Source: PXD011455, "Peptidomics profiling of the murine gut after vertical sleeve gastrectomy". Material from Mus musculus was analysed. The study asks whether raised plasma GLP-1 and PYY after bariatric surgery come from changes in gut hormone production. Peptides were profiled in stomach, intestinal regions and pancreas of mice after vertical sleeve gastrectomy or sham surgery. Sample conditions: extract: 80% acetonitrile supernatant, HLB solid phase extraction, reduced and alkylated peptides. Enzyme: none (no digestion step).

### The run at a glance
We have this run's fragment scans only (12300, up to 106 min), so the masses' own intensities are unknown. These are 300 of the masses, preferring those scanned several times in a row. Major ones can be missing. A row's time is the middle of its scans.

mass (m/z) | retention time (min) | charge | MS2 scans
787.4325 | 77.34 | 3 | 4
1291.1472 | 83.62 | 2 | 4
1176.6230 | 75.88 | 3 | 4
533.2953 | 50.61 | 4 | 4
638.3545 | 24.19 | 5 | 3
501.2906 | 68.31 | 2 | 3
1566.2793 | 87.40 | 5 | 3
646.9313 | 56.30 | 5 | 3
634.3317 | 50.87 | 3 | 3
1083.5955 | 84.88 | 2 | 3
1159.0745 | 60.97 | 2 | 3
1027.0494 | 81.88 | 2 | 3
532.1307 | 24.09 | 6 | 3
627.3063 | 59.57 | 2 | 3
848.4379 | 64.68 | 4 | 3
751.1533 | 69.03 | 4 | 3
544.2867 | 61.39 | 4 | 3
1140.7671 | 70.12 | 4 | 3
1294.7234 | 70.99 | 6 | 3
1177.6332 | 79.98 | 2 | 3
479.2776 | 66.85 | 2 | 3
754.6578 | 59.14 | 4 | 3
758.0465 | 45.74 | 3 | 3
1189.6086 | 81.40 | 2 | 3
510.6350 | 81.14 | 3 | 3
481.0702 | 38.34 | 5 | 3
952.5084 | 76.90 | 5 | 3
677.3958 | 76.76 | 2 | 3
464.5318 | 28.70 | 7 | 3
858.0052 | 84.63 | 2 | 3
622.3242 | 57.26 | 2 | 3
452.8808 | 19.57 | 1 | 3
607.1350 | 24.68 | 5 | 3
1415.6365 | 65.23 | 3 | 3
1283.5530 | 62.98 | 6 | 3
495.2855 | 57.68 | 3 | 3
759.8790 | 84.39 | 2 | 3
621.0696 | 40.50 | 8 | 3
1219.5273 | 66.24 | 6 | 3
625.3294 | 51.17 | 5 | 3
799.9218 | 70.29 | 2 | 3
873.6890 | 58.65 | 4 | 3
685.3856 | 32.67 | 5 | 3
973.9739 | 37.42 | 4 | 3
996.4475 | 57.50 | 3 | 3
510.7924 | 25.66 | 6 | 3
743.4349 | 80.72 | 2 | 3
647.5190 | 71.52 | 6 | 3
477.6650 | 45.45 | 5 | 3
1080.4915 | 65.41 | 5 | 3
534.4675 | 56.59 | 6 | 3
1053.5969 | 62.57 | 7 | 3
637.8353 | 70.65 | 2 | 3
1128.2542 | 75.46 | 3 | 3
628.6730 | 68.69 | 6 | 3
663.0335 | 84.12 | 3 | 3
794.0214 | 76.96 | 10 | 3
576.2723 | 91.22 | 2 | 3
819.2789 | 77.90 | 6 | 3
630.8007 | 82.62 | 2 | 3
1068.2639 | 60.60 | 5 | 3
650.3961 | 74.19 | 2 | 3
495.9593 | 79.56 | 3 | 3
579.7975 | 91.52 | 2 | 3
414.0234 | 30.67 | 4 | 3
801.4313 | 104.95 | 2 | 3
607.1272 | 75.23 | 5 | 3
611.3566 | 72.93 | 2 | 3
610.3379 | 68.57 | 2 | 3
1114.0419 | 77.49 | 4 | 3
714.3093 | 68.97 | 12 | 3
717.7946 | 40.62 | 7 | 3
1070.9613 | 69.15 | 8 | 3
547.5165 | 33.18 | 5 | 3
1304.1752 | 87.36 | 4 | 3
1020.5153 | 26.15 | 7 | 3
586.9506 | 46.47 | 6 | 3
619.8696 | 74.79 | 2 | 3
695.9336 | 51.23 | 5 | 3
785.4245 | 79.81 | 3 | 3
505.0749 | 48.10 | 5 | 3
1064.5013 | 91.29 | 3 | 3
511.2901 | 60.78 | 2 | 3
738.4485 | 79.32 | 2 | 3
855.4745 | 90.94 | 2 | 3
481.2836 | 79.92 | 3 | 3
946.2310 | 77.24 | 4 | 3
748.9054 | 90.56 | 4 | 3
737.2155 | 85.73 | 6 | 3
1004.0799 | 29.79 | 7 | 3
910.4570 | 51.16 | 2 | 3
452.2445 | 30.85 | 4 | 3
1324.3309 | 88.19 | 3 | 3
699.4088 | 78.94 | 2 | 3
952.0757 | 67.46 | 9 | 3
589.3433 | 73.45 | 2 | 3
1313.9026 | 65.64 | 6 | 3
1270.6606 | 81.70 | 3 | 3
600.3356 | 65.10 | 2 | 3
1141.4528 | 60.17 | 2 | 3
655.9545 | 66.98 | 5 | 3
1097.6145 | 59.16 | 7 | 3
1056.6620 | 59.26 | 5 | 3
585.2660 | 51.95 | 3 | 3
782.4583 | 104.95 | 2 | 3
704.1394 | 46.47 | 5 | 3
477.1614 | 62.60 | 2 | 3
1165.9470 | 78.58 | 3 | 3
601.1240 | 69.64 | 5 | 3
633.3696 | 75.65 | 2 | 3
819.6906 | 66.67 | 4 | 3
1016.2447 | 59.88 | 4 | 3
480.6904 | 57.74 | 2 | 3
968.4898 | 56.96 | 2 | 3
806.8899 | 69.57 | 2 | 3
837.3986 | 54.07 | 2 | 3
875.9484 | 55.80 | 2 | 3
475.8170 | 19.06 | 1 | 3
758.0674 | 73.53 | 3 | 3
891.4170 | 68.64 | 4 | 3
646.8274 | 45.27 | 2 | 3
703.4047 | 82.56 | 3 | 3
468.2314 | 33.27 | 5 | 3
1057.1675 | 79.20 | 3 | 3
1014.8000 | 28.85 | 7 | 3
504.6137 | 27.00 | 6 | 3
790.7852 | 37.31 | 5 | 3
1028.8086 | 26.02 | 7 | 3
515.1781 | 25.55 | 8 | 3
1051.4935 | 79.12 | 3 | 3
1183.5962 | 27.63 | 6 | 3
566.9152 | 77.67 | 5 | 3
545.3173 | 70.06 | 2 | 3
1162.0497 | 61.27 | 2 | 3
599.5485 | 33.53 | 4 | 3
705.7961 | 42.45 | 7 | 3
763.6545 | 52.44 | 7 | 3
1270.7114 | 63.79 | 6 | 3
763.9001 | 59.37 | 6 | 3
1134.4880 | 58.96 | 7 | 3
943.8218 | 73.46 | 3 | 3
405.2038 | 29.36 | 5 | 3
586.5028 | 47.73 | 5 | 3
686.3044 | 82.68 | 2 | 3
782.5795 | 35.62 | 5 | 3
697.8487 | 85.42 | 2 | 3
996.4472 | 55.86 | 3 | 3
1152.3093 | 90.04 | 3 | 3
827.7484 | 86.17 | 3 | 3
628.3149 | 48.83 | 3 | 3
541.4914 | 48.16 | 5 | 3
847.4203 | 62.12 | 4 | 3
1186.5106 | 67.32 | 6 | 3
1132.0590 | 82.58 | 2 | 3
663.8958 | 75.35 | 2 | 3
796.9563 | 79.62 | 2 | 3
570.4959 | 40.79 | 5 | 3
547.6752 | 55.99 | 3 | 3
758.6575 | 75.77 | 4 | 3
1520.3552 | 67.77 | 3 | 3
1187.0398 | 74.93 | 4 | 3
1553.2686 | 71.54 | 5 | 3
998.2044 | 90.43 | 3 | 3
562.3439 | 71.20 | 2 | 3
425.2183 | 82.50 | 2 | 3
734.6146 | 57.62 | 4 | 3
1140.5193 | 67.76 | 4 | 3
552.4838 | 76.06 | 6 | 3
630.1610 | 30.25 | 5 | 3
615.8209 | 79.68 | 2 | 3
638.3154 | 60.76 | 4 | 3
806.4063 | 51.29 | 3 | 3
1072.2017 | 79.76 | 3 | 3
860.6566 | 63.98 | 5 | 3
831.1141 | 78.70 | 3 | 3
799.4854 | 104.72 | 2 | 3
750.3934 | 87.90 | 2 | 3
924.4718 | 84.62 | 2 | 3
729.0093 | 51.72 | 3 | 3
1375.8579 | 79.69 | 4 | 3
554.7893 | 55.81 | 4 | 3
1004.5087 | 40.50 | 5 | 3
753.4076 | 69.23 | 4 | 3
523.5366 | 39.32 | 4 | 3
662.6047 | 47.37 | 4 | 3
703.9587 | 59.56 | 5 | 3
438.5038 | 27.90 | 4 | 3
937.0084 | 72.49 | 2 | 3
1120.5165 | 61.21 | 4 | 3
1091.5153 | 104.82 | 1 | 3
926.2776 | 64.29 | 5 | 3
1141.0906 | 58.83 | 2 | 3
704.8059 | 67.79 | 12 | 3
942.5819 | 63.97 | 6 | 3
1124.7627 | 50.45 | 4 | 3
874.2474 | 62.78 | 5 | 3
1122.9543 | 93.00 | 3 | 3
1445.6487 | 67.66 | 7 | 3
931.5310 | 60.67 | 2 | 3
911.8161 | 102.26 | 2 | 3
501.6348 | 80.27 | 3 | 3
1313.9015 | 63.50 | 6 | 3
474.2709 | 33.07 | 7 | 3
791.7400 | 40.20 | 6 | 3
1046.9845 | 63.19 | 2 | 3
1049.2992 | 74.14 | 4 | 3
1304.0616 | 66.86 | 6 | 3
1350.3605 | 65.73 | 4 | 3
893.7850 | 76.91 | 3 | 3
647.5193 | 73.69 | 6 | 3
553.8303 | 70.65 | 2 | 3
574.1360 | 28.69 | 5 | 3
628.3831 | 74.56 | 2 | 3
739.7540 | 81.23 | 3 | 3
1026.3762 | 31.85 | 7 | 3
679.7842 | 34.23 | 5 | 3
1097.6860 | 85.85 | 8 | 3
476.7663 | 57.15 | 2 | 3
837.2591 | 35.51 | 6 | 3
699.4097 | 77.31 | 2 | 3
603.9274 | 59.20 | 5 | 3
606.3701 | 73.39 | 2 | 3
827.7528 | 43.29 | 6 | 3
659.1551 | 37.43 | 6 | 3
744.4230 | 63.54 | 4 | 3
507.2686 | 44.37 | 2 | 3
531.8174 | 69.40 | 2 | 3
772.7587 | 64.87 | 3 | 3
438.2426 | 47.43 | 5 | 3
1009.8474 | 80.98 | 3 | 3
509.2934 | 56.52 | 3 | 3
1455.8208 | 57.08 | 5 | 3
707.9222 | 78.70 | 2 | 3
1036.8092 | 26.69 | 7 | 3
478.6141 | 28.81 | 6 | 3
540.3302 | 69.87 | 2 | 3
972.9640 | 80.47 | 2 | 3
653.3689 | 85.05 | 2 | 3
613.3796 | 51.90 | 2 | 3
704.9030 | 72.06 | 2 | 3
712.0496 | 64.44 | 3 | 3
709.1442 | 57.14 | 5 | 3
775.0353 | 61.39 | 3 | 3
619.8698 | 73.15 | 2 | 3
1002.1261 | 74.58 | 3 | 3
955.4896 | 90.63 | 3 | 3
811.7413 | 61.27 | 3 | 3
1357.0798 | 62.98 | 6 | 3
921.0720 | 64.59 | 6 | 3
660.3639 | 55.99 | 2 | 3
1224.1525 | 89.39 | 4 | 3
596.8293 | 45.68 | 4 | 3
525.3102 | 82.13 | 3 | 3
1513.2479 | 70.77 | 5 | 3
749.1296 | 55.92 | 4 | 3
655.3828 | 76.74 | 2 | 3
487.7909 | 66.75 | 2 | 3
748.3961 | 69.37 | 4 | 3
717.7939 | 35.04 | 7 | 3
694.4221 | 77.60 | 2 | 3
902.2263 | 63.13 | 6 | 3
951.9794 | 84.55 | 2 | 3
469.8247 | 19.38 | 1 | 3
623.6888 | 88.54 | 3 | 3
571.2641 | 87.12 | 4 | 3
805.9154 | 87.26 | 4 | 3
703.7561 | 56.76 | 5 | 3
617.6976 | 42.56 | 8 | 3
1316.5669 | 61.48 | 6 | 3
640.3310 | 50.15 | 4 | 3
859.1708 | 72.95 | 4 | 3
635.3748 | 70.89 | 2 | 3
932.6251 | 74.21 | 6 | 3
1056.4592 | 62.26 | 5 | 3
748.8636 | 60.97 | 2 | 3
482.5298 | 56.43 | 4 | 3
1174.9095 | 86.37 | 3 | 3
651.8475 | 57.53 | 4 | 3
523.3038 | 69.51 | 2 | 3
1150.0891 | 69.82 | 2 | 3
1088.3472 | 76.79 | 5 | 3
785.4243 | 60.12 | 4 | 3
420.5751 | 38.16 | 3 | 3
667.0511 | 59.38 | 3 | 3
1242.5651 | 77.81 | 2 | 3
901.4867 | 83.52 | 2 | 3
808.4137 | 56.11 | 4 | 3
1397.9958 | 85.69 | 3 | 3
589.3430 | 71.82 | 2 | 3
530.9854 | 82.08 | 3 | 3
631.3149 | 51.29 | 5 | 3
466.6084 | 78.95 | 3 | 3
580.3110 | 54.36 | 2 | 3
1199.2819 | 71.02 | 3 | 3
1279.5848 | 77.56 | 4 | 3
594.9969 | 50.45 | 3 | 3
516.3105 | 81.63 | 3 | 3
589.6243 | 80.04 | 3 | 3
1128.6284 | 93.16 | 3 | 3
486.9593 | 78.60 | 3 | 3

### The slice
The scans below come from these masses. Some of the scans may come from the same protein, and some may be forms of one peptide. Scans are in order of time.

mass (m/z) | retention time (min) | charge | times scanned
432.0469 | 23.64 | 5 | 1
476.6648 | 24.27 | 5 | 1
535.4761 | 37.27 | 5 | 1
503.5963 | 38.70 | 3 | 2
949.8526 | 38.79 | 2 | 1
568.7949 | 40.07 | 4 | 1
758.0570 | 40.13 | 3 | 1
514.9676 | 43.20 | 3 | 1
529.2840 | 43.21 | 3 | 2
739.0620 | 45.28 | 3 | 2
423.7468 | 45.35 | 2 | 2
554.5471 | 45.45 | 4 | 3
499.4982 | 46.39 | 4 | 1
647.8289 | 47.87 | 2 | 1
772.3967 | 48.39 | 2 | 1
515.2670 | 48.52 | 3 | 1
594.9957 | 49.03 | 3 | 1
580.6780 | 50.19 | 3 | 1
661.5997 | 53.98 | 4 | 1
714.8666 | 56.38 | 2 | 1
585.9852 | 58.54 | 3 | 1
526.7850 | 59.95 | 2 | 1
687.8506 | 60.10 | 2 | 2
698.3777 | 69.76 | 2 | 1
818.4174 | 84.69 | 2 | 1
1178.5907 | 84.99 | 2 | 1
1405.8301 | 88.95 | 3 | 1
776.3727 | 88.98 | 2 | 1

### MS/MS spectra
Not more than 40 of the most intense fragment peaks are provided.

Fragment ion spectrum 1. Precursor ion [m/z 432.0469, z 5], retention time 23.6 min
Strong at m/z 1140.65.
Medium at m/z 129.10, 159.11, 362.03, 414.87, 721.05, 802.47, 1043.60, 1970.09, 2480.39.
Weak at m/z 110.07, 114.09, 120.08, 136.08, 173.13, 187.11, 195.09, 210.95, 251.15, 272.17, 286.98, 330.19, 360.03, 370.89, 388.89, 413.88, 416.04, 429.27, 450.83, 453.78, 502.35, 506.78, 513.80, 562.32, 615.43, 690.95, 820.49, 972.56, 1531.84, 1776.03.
Assignments: 1140.65 -> y10; 159.11 -> a2; 1043.60 -> y9; 1970.09 -> y18; 129.10 -> y1-H2O; 972.56 -> y8; 187.11 -> b2; 110.07 -> immonium H; 1776.03 -> y16; 502.35 -> y4; 251.15 -> internal-HL; 429.27 -> y7^2; 195.09 -> internal-GH; 562.32 -> y10-NH3^2; 615.43 -> y5
Potential peptides:
#1 SVGHHLGKSIPADNQIKARK	fairly high, 90%
From: NAD(P)H dehydrogenase [quinone] 1 (Nqo1, Q64669)

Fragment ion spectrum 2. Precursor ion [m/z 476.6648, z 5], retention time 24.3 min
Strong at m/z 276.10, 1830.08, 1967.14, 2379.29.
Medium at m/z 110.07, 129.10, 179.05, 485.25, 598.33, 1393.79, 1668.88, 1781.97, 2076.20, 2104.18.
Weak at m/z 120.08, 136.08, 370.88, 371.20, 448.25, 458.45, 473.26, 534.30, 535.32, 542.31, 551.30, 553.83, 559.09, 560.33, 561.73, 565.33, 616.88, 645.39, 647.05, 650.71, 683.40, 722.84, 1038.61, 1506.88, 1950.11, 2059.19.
Assignments: 2379.29 -> prec; 1967.14 -> b17; 1830.08 -> b16; 276.10 -> y2; 110.07 -> immonium H; 2076.20 -> a18; 2104.18 -> b18; 485.25 -> b4; 1668.88 -> y14; 1781.97 -> y15; 598.33 -> b5; 179.05 -> y1; 473.26 -> prec-NH3^5; 1950.11 -> b17-NH3; 371.20 -> b3; 120.08 -> b2-NH3^2
Potential peptides:
#1 RVDNIIKAAPRKRVPDHHPC[Carbamidomethyl]	fairly high, 90%
From: T-complex protein 1 subunit beta (Cct2, P80314)

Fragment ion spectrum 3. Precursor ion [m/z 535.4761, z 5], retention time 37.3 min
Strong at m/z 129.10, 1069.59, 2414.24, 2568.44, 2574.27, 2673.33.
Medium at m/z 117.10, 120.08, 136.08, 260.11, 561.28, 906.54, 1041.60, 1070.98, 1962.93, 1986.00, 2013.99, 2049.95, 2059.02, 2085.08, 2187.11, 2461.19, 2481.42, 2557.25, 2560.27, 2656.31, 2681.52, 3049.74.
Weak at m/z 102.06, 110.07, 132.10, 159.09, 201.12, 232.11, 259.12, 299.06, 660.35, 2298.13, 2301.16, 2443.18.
Assignments: 2574.27 -> y21; 2673.33 -> prec; 2414.24 -> y20; 2557.25 -> y21-NH3; 2187.11 -> y18; 2059.02 -> y17; 260.11 -> b2; 561.28 -> y5; 2013.99 -> b16; 1986.00 -> a16; 232.11 -> a2; 132.10 -> y1; 159.09 -> immonium W; 660.35 -> y6; 102.06 -> immonium E; 2298.13 -> y19-NH3
Potential peptides:
#1 VC[Carbamidomethyl]VQKGEKENRGWKQWVEGDKL	fairly high, 90%
From: Retinol-binding protein 2 (Rbp2, Q08652)

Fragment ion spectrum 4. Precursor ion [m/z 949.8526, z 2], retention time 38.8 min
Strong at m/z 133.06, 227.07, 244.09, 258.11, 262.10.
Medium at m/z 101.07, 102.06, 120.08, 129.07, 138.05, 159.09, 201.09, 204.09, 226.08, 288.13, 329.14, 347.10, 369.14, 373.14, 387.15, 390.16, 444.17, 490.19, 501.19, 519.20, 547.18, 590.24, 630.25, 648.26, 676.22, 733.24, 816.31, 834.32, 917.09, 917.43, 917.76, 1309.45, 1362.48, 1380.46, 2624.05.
Assignments: 244.09 -> y2-H2O; 258.11 -> internal-AGE; 262.10 -> y2; 133.06 -> y1; 201.09 -> internal-AE; 129.07 -> internal-AG; 519.20 -> y5; 1309.45 -> b12; 102.06 -> immonium E; 390.16 -> y4; 387.15 -> internal-AGEE; 373.14 -> y4-NH3; 834.32 -> b8; 630.25 -> b6-H2O; 648.26 -> b6; 159.09 -> immonium W; 590.24 -> y6; 490.19 -> b4; 101.07 -> internal-AG-CO; 816.31 -> b8-H2O; 288.13 -> b2; 347.10 -> internal-C[Carbamidomethyl]DA; 501.19 -> y5-H2O; 329.14 -> internal-AAEG; 1362.48 -> b13-H2O
Potential peptides:
#1 WTSDSAGEEC[Carbamidomethyl]DAAEGAEN	high, 98%
From: 14-3-3 protein theta (Ywhaq, P68254)

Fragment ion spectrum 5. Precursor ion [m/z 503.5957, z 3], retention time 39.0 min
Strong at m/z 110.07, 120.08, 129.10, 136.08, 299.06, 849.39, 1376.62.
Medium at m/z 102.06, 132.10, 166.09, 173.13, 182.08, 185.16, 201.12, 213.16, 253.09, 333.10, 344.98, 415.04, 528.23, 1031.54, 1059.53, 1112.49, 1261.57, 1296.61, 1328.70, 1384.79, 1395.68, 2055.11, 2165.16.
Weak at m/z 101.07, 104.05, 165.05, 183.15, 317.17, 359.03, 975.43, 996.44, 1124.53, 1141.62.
Assignments: 120.08 -> immonium F; 136.08 -> immonium Y; 110.07 -> immonium H; 185.16 -> a2; 1296.61 -> y11; 182.08 -> y1; 1395.68 -> y12; 213.16 -> b2; 1112.49 -> y9; 102.06 -> immonium E; 975.43 -> y8
Potential peptides:
#1 IVLAHSEKTSFNY	fairly high, 90%
From: NAD(P)H dehydrogenase [quinone] 1 (Nqo1, Q64669)

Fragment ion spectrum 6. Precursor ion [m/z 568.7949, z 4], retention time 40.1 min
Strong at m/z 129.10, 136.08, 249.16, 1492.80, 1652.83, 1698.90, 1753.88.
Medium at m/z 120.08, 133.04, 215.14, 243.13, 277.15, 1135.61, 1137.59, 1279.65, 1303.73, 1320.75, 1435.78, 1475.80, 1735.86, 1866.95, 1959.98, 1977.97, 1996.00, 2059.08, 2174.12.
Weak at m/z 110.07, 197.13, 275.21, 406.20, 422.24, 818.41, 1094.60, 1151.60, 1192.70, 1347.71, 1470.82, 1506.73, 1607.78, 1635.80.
Assignments: 1753.88 -> y14; 1652.83 -> y13; 136.08 -> immonium Y; 1492.80 -> y12; 249.16 -> a2; 129.10 -> y1-H2O; 1866.95 -> y15; 215.14 -> internal-LT; 1320.75 -> y10; 277.15 -> b2; 120.08 -> immonium F; 1735.86 -> y14-H2O; 243.13 -> internal-LE; 1996.00 -> y16; 1435.78 -> y11; 1303.73 -> y10-NH3; 133.04 -> immonium C(cam); 1192.70 -> y9; 197.13 -> internal-LT-H2O; 406.20 -> b3; 818.41 -> y13-NH3^2; 1635.80 -> y13-NH3; 275.21 -> y2
Potential peptides:
#1 YLELTC[Carbamidomethyl]GDQVC[Carbamidomethyl]RQVFKKK	high, 99%
From: Retinol-binding protein 2 (Rbp2, Q08652)

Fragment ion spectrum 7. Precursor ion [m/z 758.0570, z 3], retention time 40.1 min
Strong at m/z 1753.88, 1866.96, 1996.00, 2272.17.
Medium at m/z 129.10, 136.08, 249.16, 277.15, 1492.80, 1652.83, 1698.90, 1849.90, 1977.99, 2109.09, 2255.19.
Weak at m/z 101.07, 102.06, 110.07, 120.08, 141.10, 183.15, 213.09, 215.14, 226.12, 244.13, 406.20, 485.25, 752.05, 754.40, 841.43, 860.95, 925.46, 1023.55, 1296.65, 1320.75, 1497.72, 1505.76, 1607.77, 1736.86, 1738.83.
Same neutral mass as scan 6, at another charge and at about the same time. Shared peaks include scan 6's b2, b3, y10, y12, y13, y14, y15 and y16.
Assignments: 1996.00 -> y16; 1753.88 -> y14; 1866.96 -> y15; 129.10 -> y1-H2O; 249.16 -> a2; 136.08 -> immonium Y; 1652.83 -> y13; 277.15 -> b2; 1977.99 -> y16-H2O; 2109.09 -> y17; 1492.80 -> y12; 406.20 -> b3; 120.08 -> immonium F; 1320.75 -> y10; 215.14 -> internal-LT; 1736.86 -> y14-NH3; 752.05 -> prec-H2O^3; 101.07 -> immonium Q; 102.06 -> immonium E
Potential peptides:
#1 YLELTC[Carbamidomethyl]GDQVC[Carbamidomethyl]RQVFKKK	fairly high, 90%
From: Retinol-binding protein 2 (Rbp2, Q08652)

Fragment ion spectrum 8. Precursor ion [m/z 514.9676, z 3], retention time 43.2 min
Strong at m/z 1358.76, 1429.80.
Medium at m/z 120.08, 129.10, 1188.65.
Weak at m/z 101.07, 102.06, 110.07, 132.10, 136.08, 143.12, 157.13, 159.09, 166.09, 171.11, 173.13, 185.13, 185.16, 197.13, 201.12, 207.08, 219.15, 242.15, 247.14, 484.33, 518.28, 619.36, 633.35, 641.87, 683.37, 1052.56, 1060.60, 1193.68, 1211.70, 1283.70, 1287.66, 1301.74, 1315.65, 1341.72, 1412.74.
Assignments: 1429.80 -> y13; 1358.76 -> y12; 120.08 -> immonium F; 1188.65 -> y10; 157.13 -> a2; 1301.74 -> y11; 185.13 -> b2; 166.09 -> y1; 1060.60 -> y9; 242.15 -> b3; 101.07 -> immonium Q; 143.12 -> internal-GL-CO; 171.11 -> internal-GL
Potential peptides:
#1 IAGLQARNNARVIF	fairly high, 90%
From: Dolichyl-diphosphooligosaccharide--protein glycosyltransferase 48 kDa subunit (Ddost, O54734)

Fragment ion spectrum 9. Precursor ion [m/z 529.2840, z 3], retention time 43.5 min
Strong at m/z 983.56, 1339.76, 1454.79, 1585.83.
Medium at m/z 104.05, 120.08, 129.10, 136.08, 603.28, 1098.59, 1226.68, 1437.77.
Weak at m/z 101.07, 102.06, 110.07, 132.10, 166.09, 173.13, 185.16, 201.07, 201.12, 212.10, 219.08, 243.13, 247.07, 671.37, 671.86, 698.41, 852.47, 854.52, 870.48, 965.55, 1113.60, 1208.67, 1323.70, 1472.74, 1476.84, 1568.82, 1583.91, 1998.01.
Assignments: 1454.79 -> y12; 983.56 -> y8; 1585.83 -> prec; 1339.76 -> y11; 1226.68 -> y10; 104.05 -> immonium M; 603.28 -> b5; 1098.59 -> y9; 1437.77 -> y12-NH3; 247.07 -> b2; 132.10 -> y1; 854.52 -> y7; 698.41 -> y6; 1208.67 -> y10-H2O; 102.06 -> immonium E; 219.08 -> a2; 965.55 -> y8-H2O; 243.13 -> y2-H2O
Potential peptides:
#1 MDLKDERPRALEL	high, 99%
From: Serum paraoxonase/arylesterase 2 (Pon2, Q62086)

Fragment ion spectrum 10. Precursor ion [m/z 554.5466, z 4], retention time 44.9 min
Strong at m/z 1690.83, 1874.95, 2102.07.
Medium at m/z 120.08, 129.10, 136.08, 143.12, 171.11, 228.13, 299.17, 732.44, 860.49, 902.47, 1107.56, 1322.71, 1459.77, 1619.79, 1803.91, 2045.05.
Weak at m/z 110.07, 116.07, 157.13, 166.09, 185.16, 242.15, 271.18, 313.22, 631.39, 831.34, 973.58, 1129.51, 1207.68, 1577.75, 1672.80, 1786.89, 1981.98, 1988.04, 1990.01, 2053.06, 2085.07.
Assignments: 1690.83 -> y14; 1874.95 -> y16; 2102.07 -> y19; 1619.79 -> y13; 1459.77 -> y12; 860.49 -> y7; 228.13 -> b3; 120.08 -> immonium F; 1803.91 -> y15; 2045.05 -> y18; 732.44 -> y6; 299.17 -> internal-GGLA; 902.47 -> y15^2; 171.11 -> b2; 143.12 -> a2; 1322.71 -> y11; 110.07 -> immonium H; 1988.04 -> y17; 631.39 -> y5; 1207.68 -> y10; 1672.80 -> y14-H2O; 242.15 -> internal-IQ; 973.58 -> y8; 2085.07 -> y19-NH3; 271.18 -> y2-NH3; 1786.89 -> y15-NH3
Potential peptides:
#1 IGGLAIAC[Carbamidomethyl]HDSFIQTSQKRI	high, 99%
From: Protein S100-A11 (S100a11, P50543)

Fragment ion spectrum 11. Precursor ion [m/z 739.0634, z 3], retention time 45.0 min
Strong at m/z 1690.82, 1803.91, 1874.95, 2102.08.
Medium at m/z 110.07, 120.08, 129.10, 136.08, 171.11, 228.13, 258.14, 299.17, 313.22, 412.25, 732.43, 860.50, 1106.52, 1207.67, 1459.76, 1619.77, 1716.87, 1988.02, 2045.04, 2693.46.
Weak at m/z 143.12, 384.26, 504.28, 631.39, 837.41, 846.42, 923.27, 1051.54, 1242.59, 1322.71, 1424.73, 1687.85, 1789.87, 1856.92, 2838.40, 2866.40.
Same neutral mass as scan 10, at another charge and at about the same time. Recurring here: that scan's y12, y13, y14, y15, y16, y17, y18 and y19.
Assignments: 1874.95 -> y16; 1690.82 -> y14; 2102.08 -> y19; 1803.91 -> y15; 2045.04 -> y18; 1619.77 -> y13; 228.13 -> b3; 1459.76 -> y12; 299.17 -> internal-GGLA; 120.08 -> immonium F; 860.50 -> y7; 732.43 -> y6; 110.07 -> immonium H; 412.25 -> b5; 171.11 -> b2; 1988.02 -> y17; 1207.67 -> y10; 384.26 -> a5; 837.41 -> y14-NH3^2; 1856.92 -> y16-H2O; 1322.71 -> y11; 1242.59 -> b12; 631.39 -> y5; 143.12 -> a2; 1051.54 -> y19^2
Potential peptides:
#1 IGGLAIAC[Carbamidomethyl]HDSFIQTSQKRI	high, 99%
From: Protein S100-A11 (S100a11, P50543)

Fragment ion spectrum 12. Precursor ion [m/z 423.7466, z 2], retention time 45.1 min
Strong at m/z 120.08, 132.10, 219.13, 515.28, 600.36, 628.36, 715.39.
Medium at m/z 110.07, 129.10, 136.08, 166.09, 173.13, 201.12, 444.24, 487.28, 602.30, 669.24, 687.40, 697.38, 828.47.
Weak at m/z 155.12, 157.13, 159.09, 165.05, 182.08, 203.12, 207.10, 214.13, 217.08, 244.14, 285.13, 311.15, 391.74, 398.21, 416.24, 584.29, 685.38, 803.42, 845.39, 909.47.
Assignments: 628.36 -> b6; 515.28 -> b5; 600.36 -> a6; 219.13 -> y2; 132.10 -> y1; 715.39 -> b7; 697.38 -> b7-H2O; 687.40 -> a7; 201.12 -> y2-H2O; 487.28 -> a5; 444.24 -> b4; 416.24 -> a4; 214.13 -> b2
Potential peptides:
#1 GRMVALSL	fairly high, 90%
From: Serum paraoxonase/arylesterase 2 (Pon2, Q62086)

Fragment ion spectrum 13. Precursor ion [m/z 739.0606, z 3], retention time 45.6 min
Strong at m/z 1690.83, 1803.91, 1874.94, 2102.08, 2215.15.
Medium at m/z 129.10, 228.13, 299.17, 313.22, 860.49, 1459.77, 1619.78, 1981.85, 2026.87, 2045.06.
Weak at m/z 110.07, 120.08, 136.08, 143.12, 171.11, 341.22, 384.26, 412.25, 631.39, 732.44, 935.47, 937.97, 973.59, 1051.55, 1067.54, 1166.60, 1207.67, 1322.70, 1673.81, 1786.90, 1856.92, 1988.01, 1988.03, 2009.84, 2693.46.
The same neutral mass as scan 10, at another charge. The peaks in common include scan 10's y12, y13, y14, y15, y16, y17, y18 and y19.
Assignments: 2215.15 -> prec; 1874.94 -> y16; 1690.83 -> y14; 2102.08 -> y19; 1803.91 -> y15; 1619.78 -> y13; 2045.06 -> y18; 1459.77 -> y12; 228.13 -> b3; 299.17 -> internal-GGLA; 860.49 -> y7; 313.22 -> a4; 120.08 -> immonium F; 732.44 -> y6; 412.25 -> b5; 171.11 -> b2; 110.07 -> immonium H; 384.26 -> a5; 973.59 -> y8; 631.39 -> y5; 1207.67 -> y10; 1988.03 -> y17; 1856.92 -> y16-H2O; 143.12 -> a2; 1786.90 -> y15-NH3; 1673.81 -> y14-NH3; 1051.55 -> y19^2; 1322.70 -> y11; 937.97 -> y16^2; 341.22 -> b4
Potential peptides:
#1 IGGLAIAC[Carbamidomethyl]HDSFIQTSQKRI	high, 99%
From: Protein S100-A11 (S100a11, P50543)

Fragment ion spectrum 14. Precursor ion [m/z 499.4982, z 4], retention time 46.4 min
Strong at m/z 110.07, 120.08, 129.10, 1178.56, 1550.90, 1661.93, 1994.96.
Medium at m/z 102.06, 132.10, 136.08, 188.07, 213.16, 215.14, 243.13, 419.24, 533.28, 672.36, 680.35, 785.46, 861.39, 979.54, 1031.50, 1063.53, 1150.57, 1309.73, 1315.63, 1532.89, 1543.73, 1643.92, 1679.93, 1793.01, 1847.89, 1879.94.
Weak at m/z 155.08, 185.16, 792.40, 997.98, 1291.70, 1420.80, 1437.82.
Assignments: 1994.96 -> prec; 120.08 -> immonium F; 1178.56 -> b10; 110.07 -> immonium H; 1879.94 -> y15; 680.35 -> y5; 533.28 -> y4; 1031.50 -> b9; 1150.57 -> a10; 1315.63 -> b11; 861.39 -> b7; 419.24 -> y3; 997.98 -> prec^2
Potential peptides:
#1 DFRRGNDVAFHFNPRF	fairly high, 90%
From: Galectin-3 (Lgals3, P16110)

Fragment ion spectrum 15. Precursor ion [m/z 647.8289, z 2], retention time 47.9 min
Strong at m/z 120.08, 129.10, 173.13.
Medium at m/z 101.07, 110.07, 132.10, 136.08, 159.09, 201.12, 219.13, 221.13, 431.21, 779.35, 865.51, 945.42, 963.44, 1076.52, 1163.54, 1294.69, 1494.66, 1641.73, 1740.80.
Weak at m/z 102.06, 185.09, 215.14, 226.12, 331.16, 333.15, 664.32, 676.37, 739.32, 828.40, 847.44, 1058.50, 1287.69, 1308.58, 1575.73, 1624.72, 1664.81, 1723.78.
Assignments: 120.08 -> immonium F; 201.12 -> y2-H2O; 219.13 -> y2; 945.42 -> b9-H2O; 963.44 -> b9; 779.35 -> b7; 132.10 -> y1; 221.13 -> a2; 1076.52 -> b10; 1163.54 -> b11; 1058.50 -> b10-H2O; 664.32 -> b6
Potential peptides:
#1 TFKTADDPSLSL	fairly high, 90%
From: Dolichyl-diphosphooligosaccharide--protein glycosyltransferase 48 kDa subunit (Ddost, O54734)

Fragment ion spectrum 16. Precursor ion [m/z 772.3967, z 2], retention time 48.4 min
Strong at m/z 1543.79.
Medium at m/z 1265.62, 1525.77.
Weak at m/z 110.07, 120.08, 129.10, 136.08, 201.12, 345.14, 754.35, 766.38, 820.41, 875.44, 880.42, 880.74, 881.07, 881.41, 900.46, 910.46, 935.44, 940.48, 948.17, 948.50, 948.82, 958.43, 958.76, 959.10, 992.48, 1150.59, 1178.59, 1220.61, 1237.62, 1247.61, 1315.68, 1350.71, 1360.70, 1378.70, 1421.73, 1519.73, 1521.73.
Assignments: 1543.79 -> prec; 1265.62 -> b11; 1247.61 -> b11-H2O; 1378.70 -> b12; 1360.70 -> b12-H2O; 1315.68 -> y11; 1150.59 -> a10; 120.08 -> immonium F; 1178.59 -> b10; 940.48 -> b8; 1350.71 -> a12; 110.07 -> immonium H; 875.44 -> y7; 201.12 -> a2; 1237.62 -> a11
Potential peptides:
#1 LDNLNVRDTHSLF	high, 99%
From: Dolichyl-diphosphooligosaccharide--protein glycosyltransferase 48 kDa subunit (Ddost, O54734)

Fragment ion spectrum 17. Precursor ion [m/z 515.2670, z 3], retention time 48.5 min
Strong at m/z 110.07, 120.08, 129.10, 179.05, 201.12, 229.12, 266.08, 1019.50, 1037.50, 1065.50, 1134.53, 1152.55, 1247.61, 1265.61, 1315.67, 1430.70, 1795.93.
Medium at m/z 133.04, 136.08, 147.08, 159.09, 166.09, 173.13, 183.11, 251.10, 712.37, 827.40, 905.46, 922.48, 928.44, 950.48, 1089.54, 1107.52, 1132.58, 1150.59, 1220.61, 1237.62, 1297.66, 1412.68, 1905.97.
Assignments: 1430.70 -> y12; 120.08 -> immonium F; 201.12 -> a2; 1315.67 -> y11; 1247.61 -> b11-H2O; 110.07 -> immonium H; 229.12 -> b2; 1265.61 -> b11; 1412.68 -> y12-H2O; 166.09 -> y1; 1237.62 -> a11; 1297.66 -> y11-H2O
Potential peptides:
#1 LDNLNVRDTHSLF	fairly high, 90%
From: Dolichyl-diphosphooligosaccharide--protein glycosyltransferase 48 kDa subunit (Ddost, O54734)

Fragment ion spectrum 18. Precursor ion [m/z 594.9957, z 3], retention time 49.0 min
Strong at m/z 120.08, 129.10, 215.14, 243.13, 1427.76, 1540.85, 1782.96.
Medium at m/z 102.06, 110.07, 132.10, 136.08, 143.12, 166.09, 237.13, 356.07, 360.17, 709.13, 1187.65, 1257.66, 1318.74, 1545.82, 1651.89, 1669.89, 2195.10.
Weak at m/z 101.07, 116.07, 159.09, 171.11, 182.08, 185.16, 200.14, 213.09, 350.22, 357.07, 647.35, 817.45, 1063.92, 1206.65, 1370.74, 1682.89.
Assignments: 1540.85 -> y14; 1427.76 -> y13; 243.13 -> b2; 1782.96 -> prec; 120.08 -> immonium F; 215.14 -> a2; 1669.89 -> y15; 1651.89 -> y15-H2O; 110.07 -> immonium H; 1257.66 -> y11; 360.17 -> y3; 237.13 -> internal-VH; 143.12 -> internal-IG-CO; 166.09 -> y1; 102.06 -> immonium E; 1370.74 -> y12; 171.11 -> internal-IG; 200.14 -> internal-AK
Potential peptides:
#1 IEIGLAKDDQLKVHGF	fairly high, 90%
From: Eukaryotic translation initiation factor 1 (Eif1, P48024)

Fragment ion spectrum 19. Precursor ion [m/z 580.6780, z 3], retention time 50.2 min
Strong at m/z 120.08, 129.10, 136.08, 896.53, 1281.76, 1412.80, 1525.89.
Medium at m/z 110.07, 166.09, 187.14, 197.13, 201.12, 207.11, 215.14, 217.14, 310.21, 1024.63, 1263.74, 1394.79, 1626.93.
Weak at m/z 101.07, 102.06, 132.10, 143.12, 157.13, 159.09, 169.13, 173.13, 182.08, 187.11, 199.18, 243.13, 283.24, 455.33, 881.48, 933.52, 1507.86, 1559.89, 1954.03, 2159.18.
Assignments: 1412.80 -> y13; 896.53 -> y8; 1281.76 -> y12; 1525.89 -> y14; 1626.93 -> y15; 187.14 -> a2; 215.14 -> b2; 1024.63 -> y9; 310.21 -> b3-H2O; 197.13 -> b2-H2O; 1394.79 -> y13-H2O; 1263.74 -> y12-H2O; 201.12 -> internal-TV; 1507.86 -> y14-H2O; 132.10 -> y1; 173.13 -> internal-TV-CO
Potential peptides:
#1 ITIMGTVKPNANRIVL	fairly high, 90%
From: Galectin-3 (Lgals3, P16110)

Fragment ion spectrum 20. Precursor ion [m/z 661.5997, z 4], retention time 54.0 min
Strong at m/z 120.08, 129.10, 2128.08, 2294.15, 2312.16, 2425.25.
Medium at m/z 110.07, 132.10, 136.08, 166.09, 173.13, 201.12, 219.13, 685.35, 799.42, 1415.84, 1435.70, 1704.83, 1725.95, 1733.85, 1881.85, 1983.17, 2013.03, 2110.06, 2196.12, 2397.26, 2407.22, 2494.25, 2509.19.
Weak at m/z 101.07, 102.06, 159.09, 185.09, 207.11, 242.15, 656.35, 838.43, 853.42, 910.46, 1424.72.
Relative to scan 15, this peptide measures about 1348.73 Da heavier. The peaks in common include scan 15's y1 and y2. Shifted by that mass: scan 15's b6 to 2013.03 (b17 here), b7 to 2128.08 (b18 here), b9 to 2312.16 (b20 here), b10 to 2425.25 (b21 here).
Assignments: 2312.16 -> b20; 2128.08 -> b18; 2294.15 -> b20-H2O; 2425.25 -> b21; 120.08 -> immonium F; 219.13 -> y2; 2407.22 -> b21-H2O; 132.10 -> y1; 2013.03 -> b17; 2397.26 -> a21; 2494.25 -> b22-H2O; 201.12 -> y2-H2O; 2110.06 -> b18-H2O; 799.42 -> b13^2; 1725.95 -> b14; 102.06 -> immonium E; 185.09 -> internal-PS
Potential peptides:
#1 FRSLKDRGFELTFKTADDPSLSL	fairly high, 90%
From: Dolichyl-diphosphooligosaccharide--protein glycosyltransferase 48 kDa subunit (Ddost, O54734)

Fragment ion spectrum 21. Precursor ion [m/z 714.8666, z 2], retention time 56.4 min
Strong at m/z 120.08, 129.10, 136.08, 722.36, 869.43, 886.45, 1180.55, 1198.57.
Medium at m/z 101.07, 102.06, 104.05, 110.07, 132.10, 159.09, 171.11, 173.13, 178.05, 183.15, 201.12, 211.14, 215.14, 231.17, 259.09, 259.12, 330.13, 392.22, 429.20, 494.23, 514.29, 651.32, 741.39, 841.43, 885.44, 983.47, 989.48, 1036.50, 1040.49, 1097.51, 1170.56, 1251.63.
Assignments: 120.08 -> immonium F; 136.08 -> immonium Y; 1180.55 -> b11-H2O; 1198.57 -> b11; 869.43 -> b7; 722.36 -> b6; 1040.49 -> b9; 983.47 -> b8; 201.12 -> internal-TV; 651.32 -> b5; 1170.56 -> a11; 231.17 -> y2; 1097.51 -> b10; 173.13 -> internal-TV-CO; 132.10 -> y1; 841.43 -> a7
Potential peptides:
#1 RFSPYAFNGGTVL	high, 99%
From: Proteasome subunit beta type-1 (Psmb1, O09061)

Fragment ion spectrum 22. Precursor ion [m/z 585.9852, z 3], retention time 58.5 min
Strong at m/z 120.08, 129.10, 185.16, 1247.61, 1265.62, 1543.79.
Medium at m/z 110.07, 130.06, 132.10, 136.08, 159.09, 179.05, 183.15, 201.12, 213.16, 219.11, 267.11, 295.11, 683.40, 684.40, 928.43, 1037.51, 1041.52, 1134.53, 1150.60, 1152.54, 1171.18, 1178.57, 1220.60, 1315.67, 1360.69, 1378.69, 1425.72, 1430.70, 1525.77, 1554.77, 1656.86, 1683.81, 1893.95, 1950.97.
Assignments: 1543.79 -> y13; 185.16 -> a2; 120.08 -> immonium F; 213.16 -> b2; 1430.70 -> y12; 110.07 -> immonium H; 1525.77 -> y13-H2O; 1656.86 -> y14; 1315.67 -> y11
Potential peptides:
#1 VLLDNLNVRDTHSLF	fairly high, 90%
From: Dolichyl-diphosphooligosaccharide--protein glycosyltransferase 48 kDa subunit (Ddost, O54734)

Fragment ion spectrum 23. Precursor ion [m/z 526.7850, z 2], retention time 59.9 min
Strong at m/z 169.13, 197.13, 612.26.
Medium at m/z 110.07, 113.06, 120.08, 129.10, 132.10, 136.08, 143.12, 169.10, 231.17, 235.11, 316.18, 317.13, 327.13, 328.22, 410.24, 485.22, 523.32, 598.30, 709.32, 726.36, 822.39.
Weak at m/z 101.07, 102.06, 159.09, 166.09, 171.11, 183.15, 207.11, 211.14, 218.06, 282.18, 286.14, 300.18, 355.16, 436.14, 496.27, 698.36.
Assignments: 612.26 -> b6; 709.32 -> b7; 231.17 -> y2; 822.39 -> b8; 132.10 -> y1; 327.13 -> internal-PDN; 143.12 -> a2; 171.11 -> b2; 286.14 -> b3
Potential peptides:
#1 VADPDNPLVL	fairly high, 95%
From: Dolichyl-diphosphooligosaccharide--protein glycosyltransferase 48 kDa subunit (Ddost, O54734)

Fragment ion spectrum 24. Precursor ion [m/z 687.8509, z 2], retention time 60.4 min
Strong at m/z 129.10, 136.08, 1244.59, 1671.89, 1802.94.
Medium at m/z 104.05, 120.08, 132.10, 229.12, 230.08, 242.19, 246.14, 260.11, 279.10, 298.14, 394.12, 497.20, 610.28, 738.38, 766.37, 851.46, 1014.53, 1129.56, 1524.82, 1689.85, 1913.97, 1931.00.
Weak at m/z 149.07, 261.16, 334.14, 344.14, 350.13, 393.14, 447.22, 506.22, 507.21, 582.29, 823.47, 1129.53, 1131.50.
Assignments: 136.08 -> immonium Y; 1244.59 -> y10-NH3; 851.46 -> b7; 120.08 -> immonium F; 738.38 -> b6; 246.14 -> y2; 242.19 -> b2; 1014.53 -> b8; 229.12 -> y2-NH3; 1129.56 -> b9; 132.10 -> y1; 766.37 -> y6-H2O; 497.20 -> internal-YGEF; 350.13 -> internal-YGE; 823.47 -> a7; 507.21 -> y4-NH3; 447.22 -> internal-GEFL; 506.22 -> y4-H2O; 344.14 -> y3-NH3; 334.14 -> internal-GEF; 393.14 -> internal-YDN
Potential peptides:
#1 IKYGEFLYDNL	high, 98%
From: Dolichyl-diphosphooligosaccharide--protein glycosyltransferase 48 kDa subunit (Ddost, O54734)

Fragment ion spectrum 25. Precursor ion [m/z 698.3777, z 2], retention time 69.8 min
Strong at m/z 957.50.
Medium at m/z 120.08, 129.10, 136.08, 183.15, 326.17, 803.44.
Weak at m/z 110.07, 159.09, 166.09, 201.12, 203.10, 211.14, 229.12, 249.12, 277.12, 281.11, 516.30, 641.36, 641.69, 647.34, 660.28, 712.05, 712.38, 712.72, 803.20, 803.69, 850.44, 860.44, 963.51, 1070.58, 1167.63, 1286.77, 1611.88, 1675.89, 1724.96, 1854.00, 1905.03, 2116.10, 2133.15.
Assignments: 957.50 -> y9; 326.17 -> b3; 183.15 -> internal-LP-CO; 1167.63 -> y11; 211.14 -> internal-LP; 860.44 -> y8; 201.12 -> a2; 229.12 -> b2; 516.30 -> y4; 647.34 -> y5; 1070.58 -> y10
Potential peptides:
#1 DLPLPGGVMPRML	high, 99%
From: Galectin-3 (Lgals3, P16110)

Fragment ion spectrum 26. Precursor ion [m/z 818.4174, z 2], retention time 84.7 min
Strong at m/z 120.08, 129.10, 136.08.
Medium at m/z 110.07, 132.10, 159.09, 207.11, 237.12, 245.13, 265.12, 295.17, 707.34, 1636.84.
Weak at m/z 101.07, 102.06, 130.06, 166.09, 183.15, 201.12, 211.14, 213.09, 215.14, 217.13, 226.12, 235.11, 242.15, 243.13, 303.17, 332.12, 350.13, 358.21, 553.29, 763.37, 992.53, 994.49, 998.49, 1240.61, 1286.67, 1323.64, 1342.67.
Assignments: 136.08 -> immonium Y; 120.08 -> immonium F; 295.17 -> y2; 207.11 -> a2; 707.34 -> b6; 265.12 -> internal-TY; 237.12 -> internal-TY-CO; 245.13 -> internal-PF; 132.10 -> y1; 332.12 -> b3-H2O; 213.09 -> internal-DP; 102.06 -> immonium E; 358.21 -> internal-PFL; 217.13 -> internal-PF-CO; 1323.64 -> b11-H2O; 243.13 -> internal-LE; 215.14 -> internal-LE-CO; 350.13 -> b3; 1240.61 -> b10; 235.11 -> b2; 998.49 -> b8
Potential peptides:
#1 FSDPFLKYLETYL	high, 98%
From: Serum paraoxonase/arylesterase 2 (Pon2, Q62086)

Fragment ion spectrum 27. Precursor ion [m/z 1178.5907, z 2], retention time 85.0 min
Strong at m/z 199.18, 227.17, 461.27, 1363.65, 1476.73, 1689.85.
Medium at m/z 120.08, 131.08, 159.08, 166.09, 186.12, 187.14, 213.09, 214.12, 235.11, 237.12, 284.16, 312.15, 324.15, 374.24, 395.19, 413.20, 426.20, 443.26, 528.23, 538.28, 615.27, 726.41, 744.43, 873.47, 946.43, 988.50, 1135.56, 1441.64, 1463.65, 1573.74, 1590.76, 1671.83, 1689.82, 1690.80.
Assignments: 1689.85 -> b16; 1476.73 -> b14; 227.17 -> b2; 461.27 -> b4; 199.18 -> a2; 1363.65 -> b13; 374.24 -> b3; 166.09 -> y1; 744.43 -> b7; 120.08 -> immonium F; 214.12 -> internal-NV; 726.41 -> b7-H2O; 988.50 -> b9; 324.15 -> y3; 1135.56 -> b10; 413.20 -> internal-PSVE; 528.23 -> internal-PSVED; 159.08 -> internal-SA; 284.16 -> internal-PSV; 186.12 -> internal-NV-CO; 1671.83 -> b16-H2O; 873.47 -> b8; 237.12 -> y2; 235.11 -> internal-FS; 443.26 -> b4-H2O; 131.08 -> internal-SA-CO; 1590.76 -> b15; 1573.74 -> b15-NH3
Potential peptides:
#1 IIFSPSVEDFGGNINVETISAF	high, 99%
From: Dolichyl-diphosphooligosaccharide--protein glycosyltransferase 48 kDa subunit (Ddost, O54734)

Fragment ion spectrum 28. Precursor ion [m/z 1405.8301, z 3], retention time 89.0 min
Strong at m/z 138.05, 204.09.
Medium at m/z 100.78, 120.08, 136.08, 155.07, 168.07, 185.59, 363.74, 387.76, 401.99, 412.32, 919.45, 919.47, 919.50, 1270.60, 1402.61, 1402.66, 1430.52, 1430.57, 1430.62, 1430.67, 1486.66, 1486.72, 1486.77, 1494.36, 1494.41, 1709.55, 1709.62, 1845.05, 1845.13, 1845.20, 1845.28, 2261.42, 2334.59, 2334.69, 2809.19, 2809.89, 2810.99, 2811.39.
Assignments: none made
Potential peptides: no confident match

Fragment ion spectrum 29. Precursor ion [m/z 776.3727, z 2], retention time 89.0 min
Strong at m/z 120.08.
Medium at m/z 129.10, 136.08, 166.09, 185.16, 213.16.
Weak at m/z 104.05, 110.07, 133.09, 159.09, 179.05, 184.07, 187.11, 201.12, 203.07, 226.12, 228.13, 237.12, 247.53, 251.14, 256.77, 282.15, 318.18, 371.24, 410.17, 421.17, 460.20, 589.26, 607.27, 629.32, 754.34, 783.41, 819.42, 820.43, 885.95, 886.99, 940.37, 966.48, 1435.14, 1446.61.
Assignments: 120.08 -> immonium F; 166.09 -> y1; 185.16 -> a2; 213.16 -> b2; 237.12 -> y2; 819.42 -> b8; 966.48 -> b9; 421.17 -> y4-H2O; 203.07 -> internal-SD; 410.17 -> internal-DFF; 201.12 -> internal-SL
Potential peptides:
#1 VIFSGSLDFFSDAF	fairly high, 90%
From: Dolichyl-diphosphooligosaccharide--protein glycosyltransferase 48 kDa subunit (Ddost, O54734)

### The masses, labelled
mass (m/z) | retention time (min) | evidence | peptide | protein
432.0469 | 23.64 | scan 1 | SVGHHLGKSIPADNQIKARK | Nqo1
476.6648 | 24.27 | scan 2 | RVDNIIKAAPRKRVPDHHPC[Carbamidomethyl] | Cct2
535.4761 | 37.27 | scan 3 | VC[Carbamidomethyl]VQKGEKENRGWKQWVEGDKL | Rbp2
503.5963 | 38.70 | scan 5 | IVLAHSEKTSFNY | Nqo1
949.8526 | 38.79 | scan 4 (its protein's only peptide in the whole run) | WTSDSAGEEC[Carbamidomethyl]DAAEGAEN | Ywhaq (rests on one peptide)
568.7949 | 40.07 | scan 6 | YLELTC[Carbamidomethyl]GDQVC[Carbamidomethyl]RQVFKKK | Rbp2
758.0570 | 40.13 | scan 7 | YLELTC[Carbamidomethyl]GDQVC[Carbamidomethyl]RQVFKKK | Rbp2
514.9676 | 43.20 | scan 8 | IAGLQARNNARVIF | Ddost
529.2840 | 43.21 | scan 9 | MDLKDERPRALEL | Pon2
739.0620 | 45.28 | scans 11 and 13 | IGGLAIAC[Carbamidomethyl]HDSFIQTSQKRI | S100a11
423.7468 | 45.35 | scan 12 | GRMVALSL | Pon2
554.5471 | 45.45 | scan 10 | IGGLAIAC[Carbamidomethyl]HDSFIQTSQKRI | S100a11
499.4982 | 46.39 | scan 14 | DFRRGNDVAFHFNPRF | Lgals3
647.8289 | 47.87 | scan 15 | TFKTADDPSLSL | Ddost
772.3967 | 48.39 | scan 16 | LDNLNVRDTHSLF | Ddost
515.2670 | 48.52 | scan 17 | LDNLNVRDTHSLF | Ddost
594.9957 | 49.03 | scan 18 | IEIGLAKDDQLKVHGF | Eif1
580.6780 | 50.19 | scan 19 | ITIMGTVKPNANRIVL | Lgals3
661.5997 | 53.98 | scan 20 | FRSLKDRGFELTFKTADDPSLSL | Ddost
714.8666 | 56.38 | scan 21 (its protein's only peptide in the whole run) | RFSPYAFNGGTVL | Psmb1 (rests on one peptide)
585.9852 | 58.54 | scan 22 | VLLDNLNVRDTHSLF | Ddost
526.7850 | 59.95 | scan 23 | VADPDNPLVL | Ddost
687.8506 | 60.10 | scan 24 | IKYGEFLYDNL | Ddost
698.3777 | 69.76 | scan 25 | DLPLPGGVMPRML | Lgals3
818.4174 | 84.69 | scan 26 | FSDPFLKYLETYL | Pon2
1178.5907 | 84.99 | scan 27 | IIFSPSVEDFGGNINVETISAF | Ddost
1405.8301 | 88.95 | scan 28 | no label | -
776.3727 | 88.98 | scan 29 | VIFSGSLDFFSDAF | Ddost

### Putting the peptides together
- Scans 1 and 5: 2 peptides of NAD(P)H dehydrogenase [quinone] 1 (Nqo1, Q64669). These scans cover residues 8-20 and 255-274 of its 274 residues.
- Scans 3, 6 and 7: 2 peptides of Retinol-binding protein 2 (Rbp2, Q08652). These scans cover residues 95-134 of its 134 residues.
- Scans 8, 15, 16, 17, 20, 22, 23, 24, 27 and 29: 9 peptides of Dolichyl-diphosphooligosaccharide--protein glycosyltransferase 48 kDa subunit (Ddost, O54734). These scans cover residues 34-104, 188-197 and 229-253 of its 441 residues.
- Scans 9, 12 and 26: 3 peptides of Serum paraoxonase/arylesterase 2 (Pon2, Q62086). These scans cover residues 2-9, 88-100 and 185-197 of its 354 residues.
- Scans 14, 19 and 25: 3 peptides of Galectin-3 (Lgals3, P16110). These scans cover residues 133-177 of its 264 residues.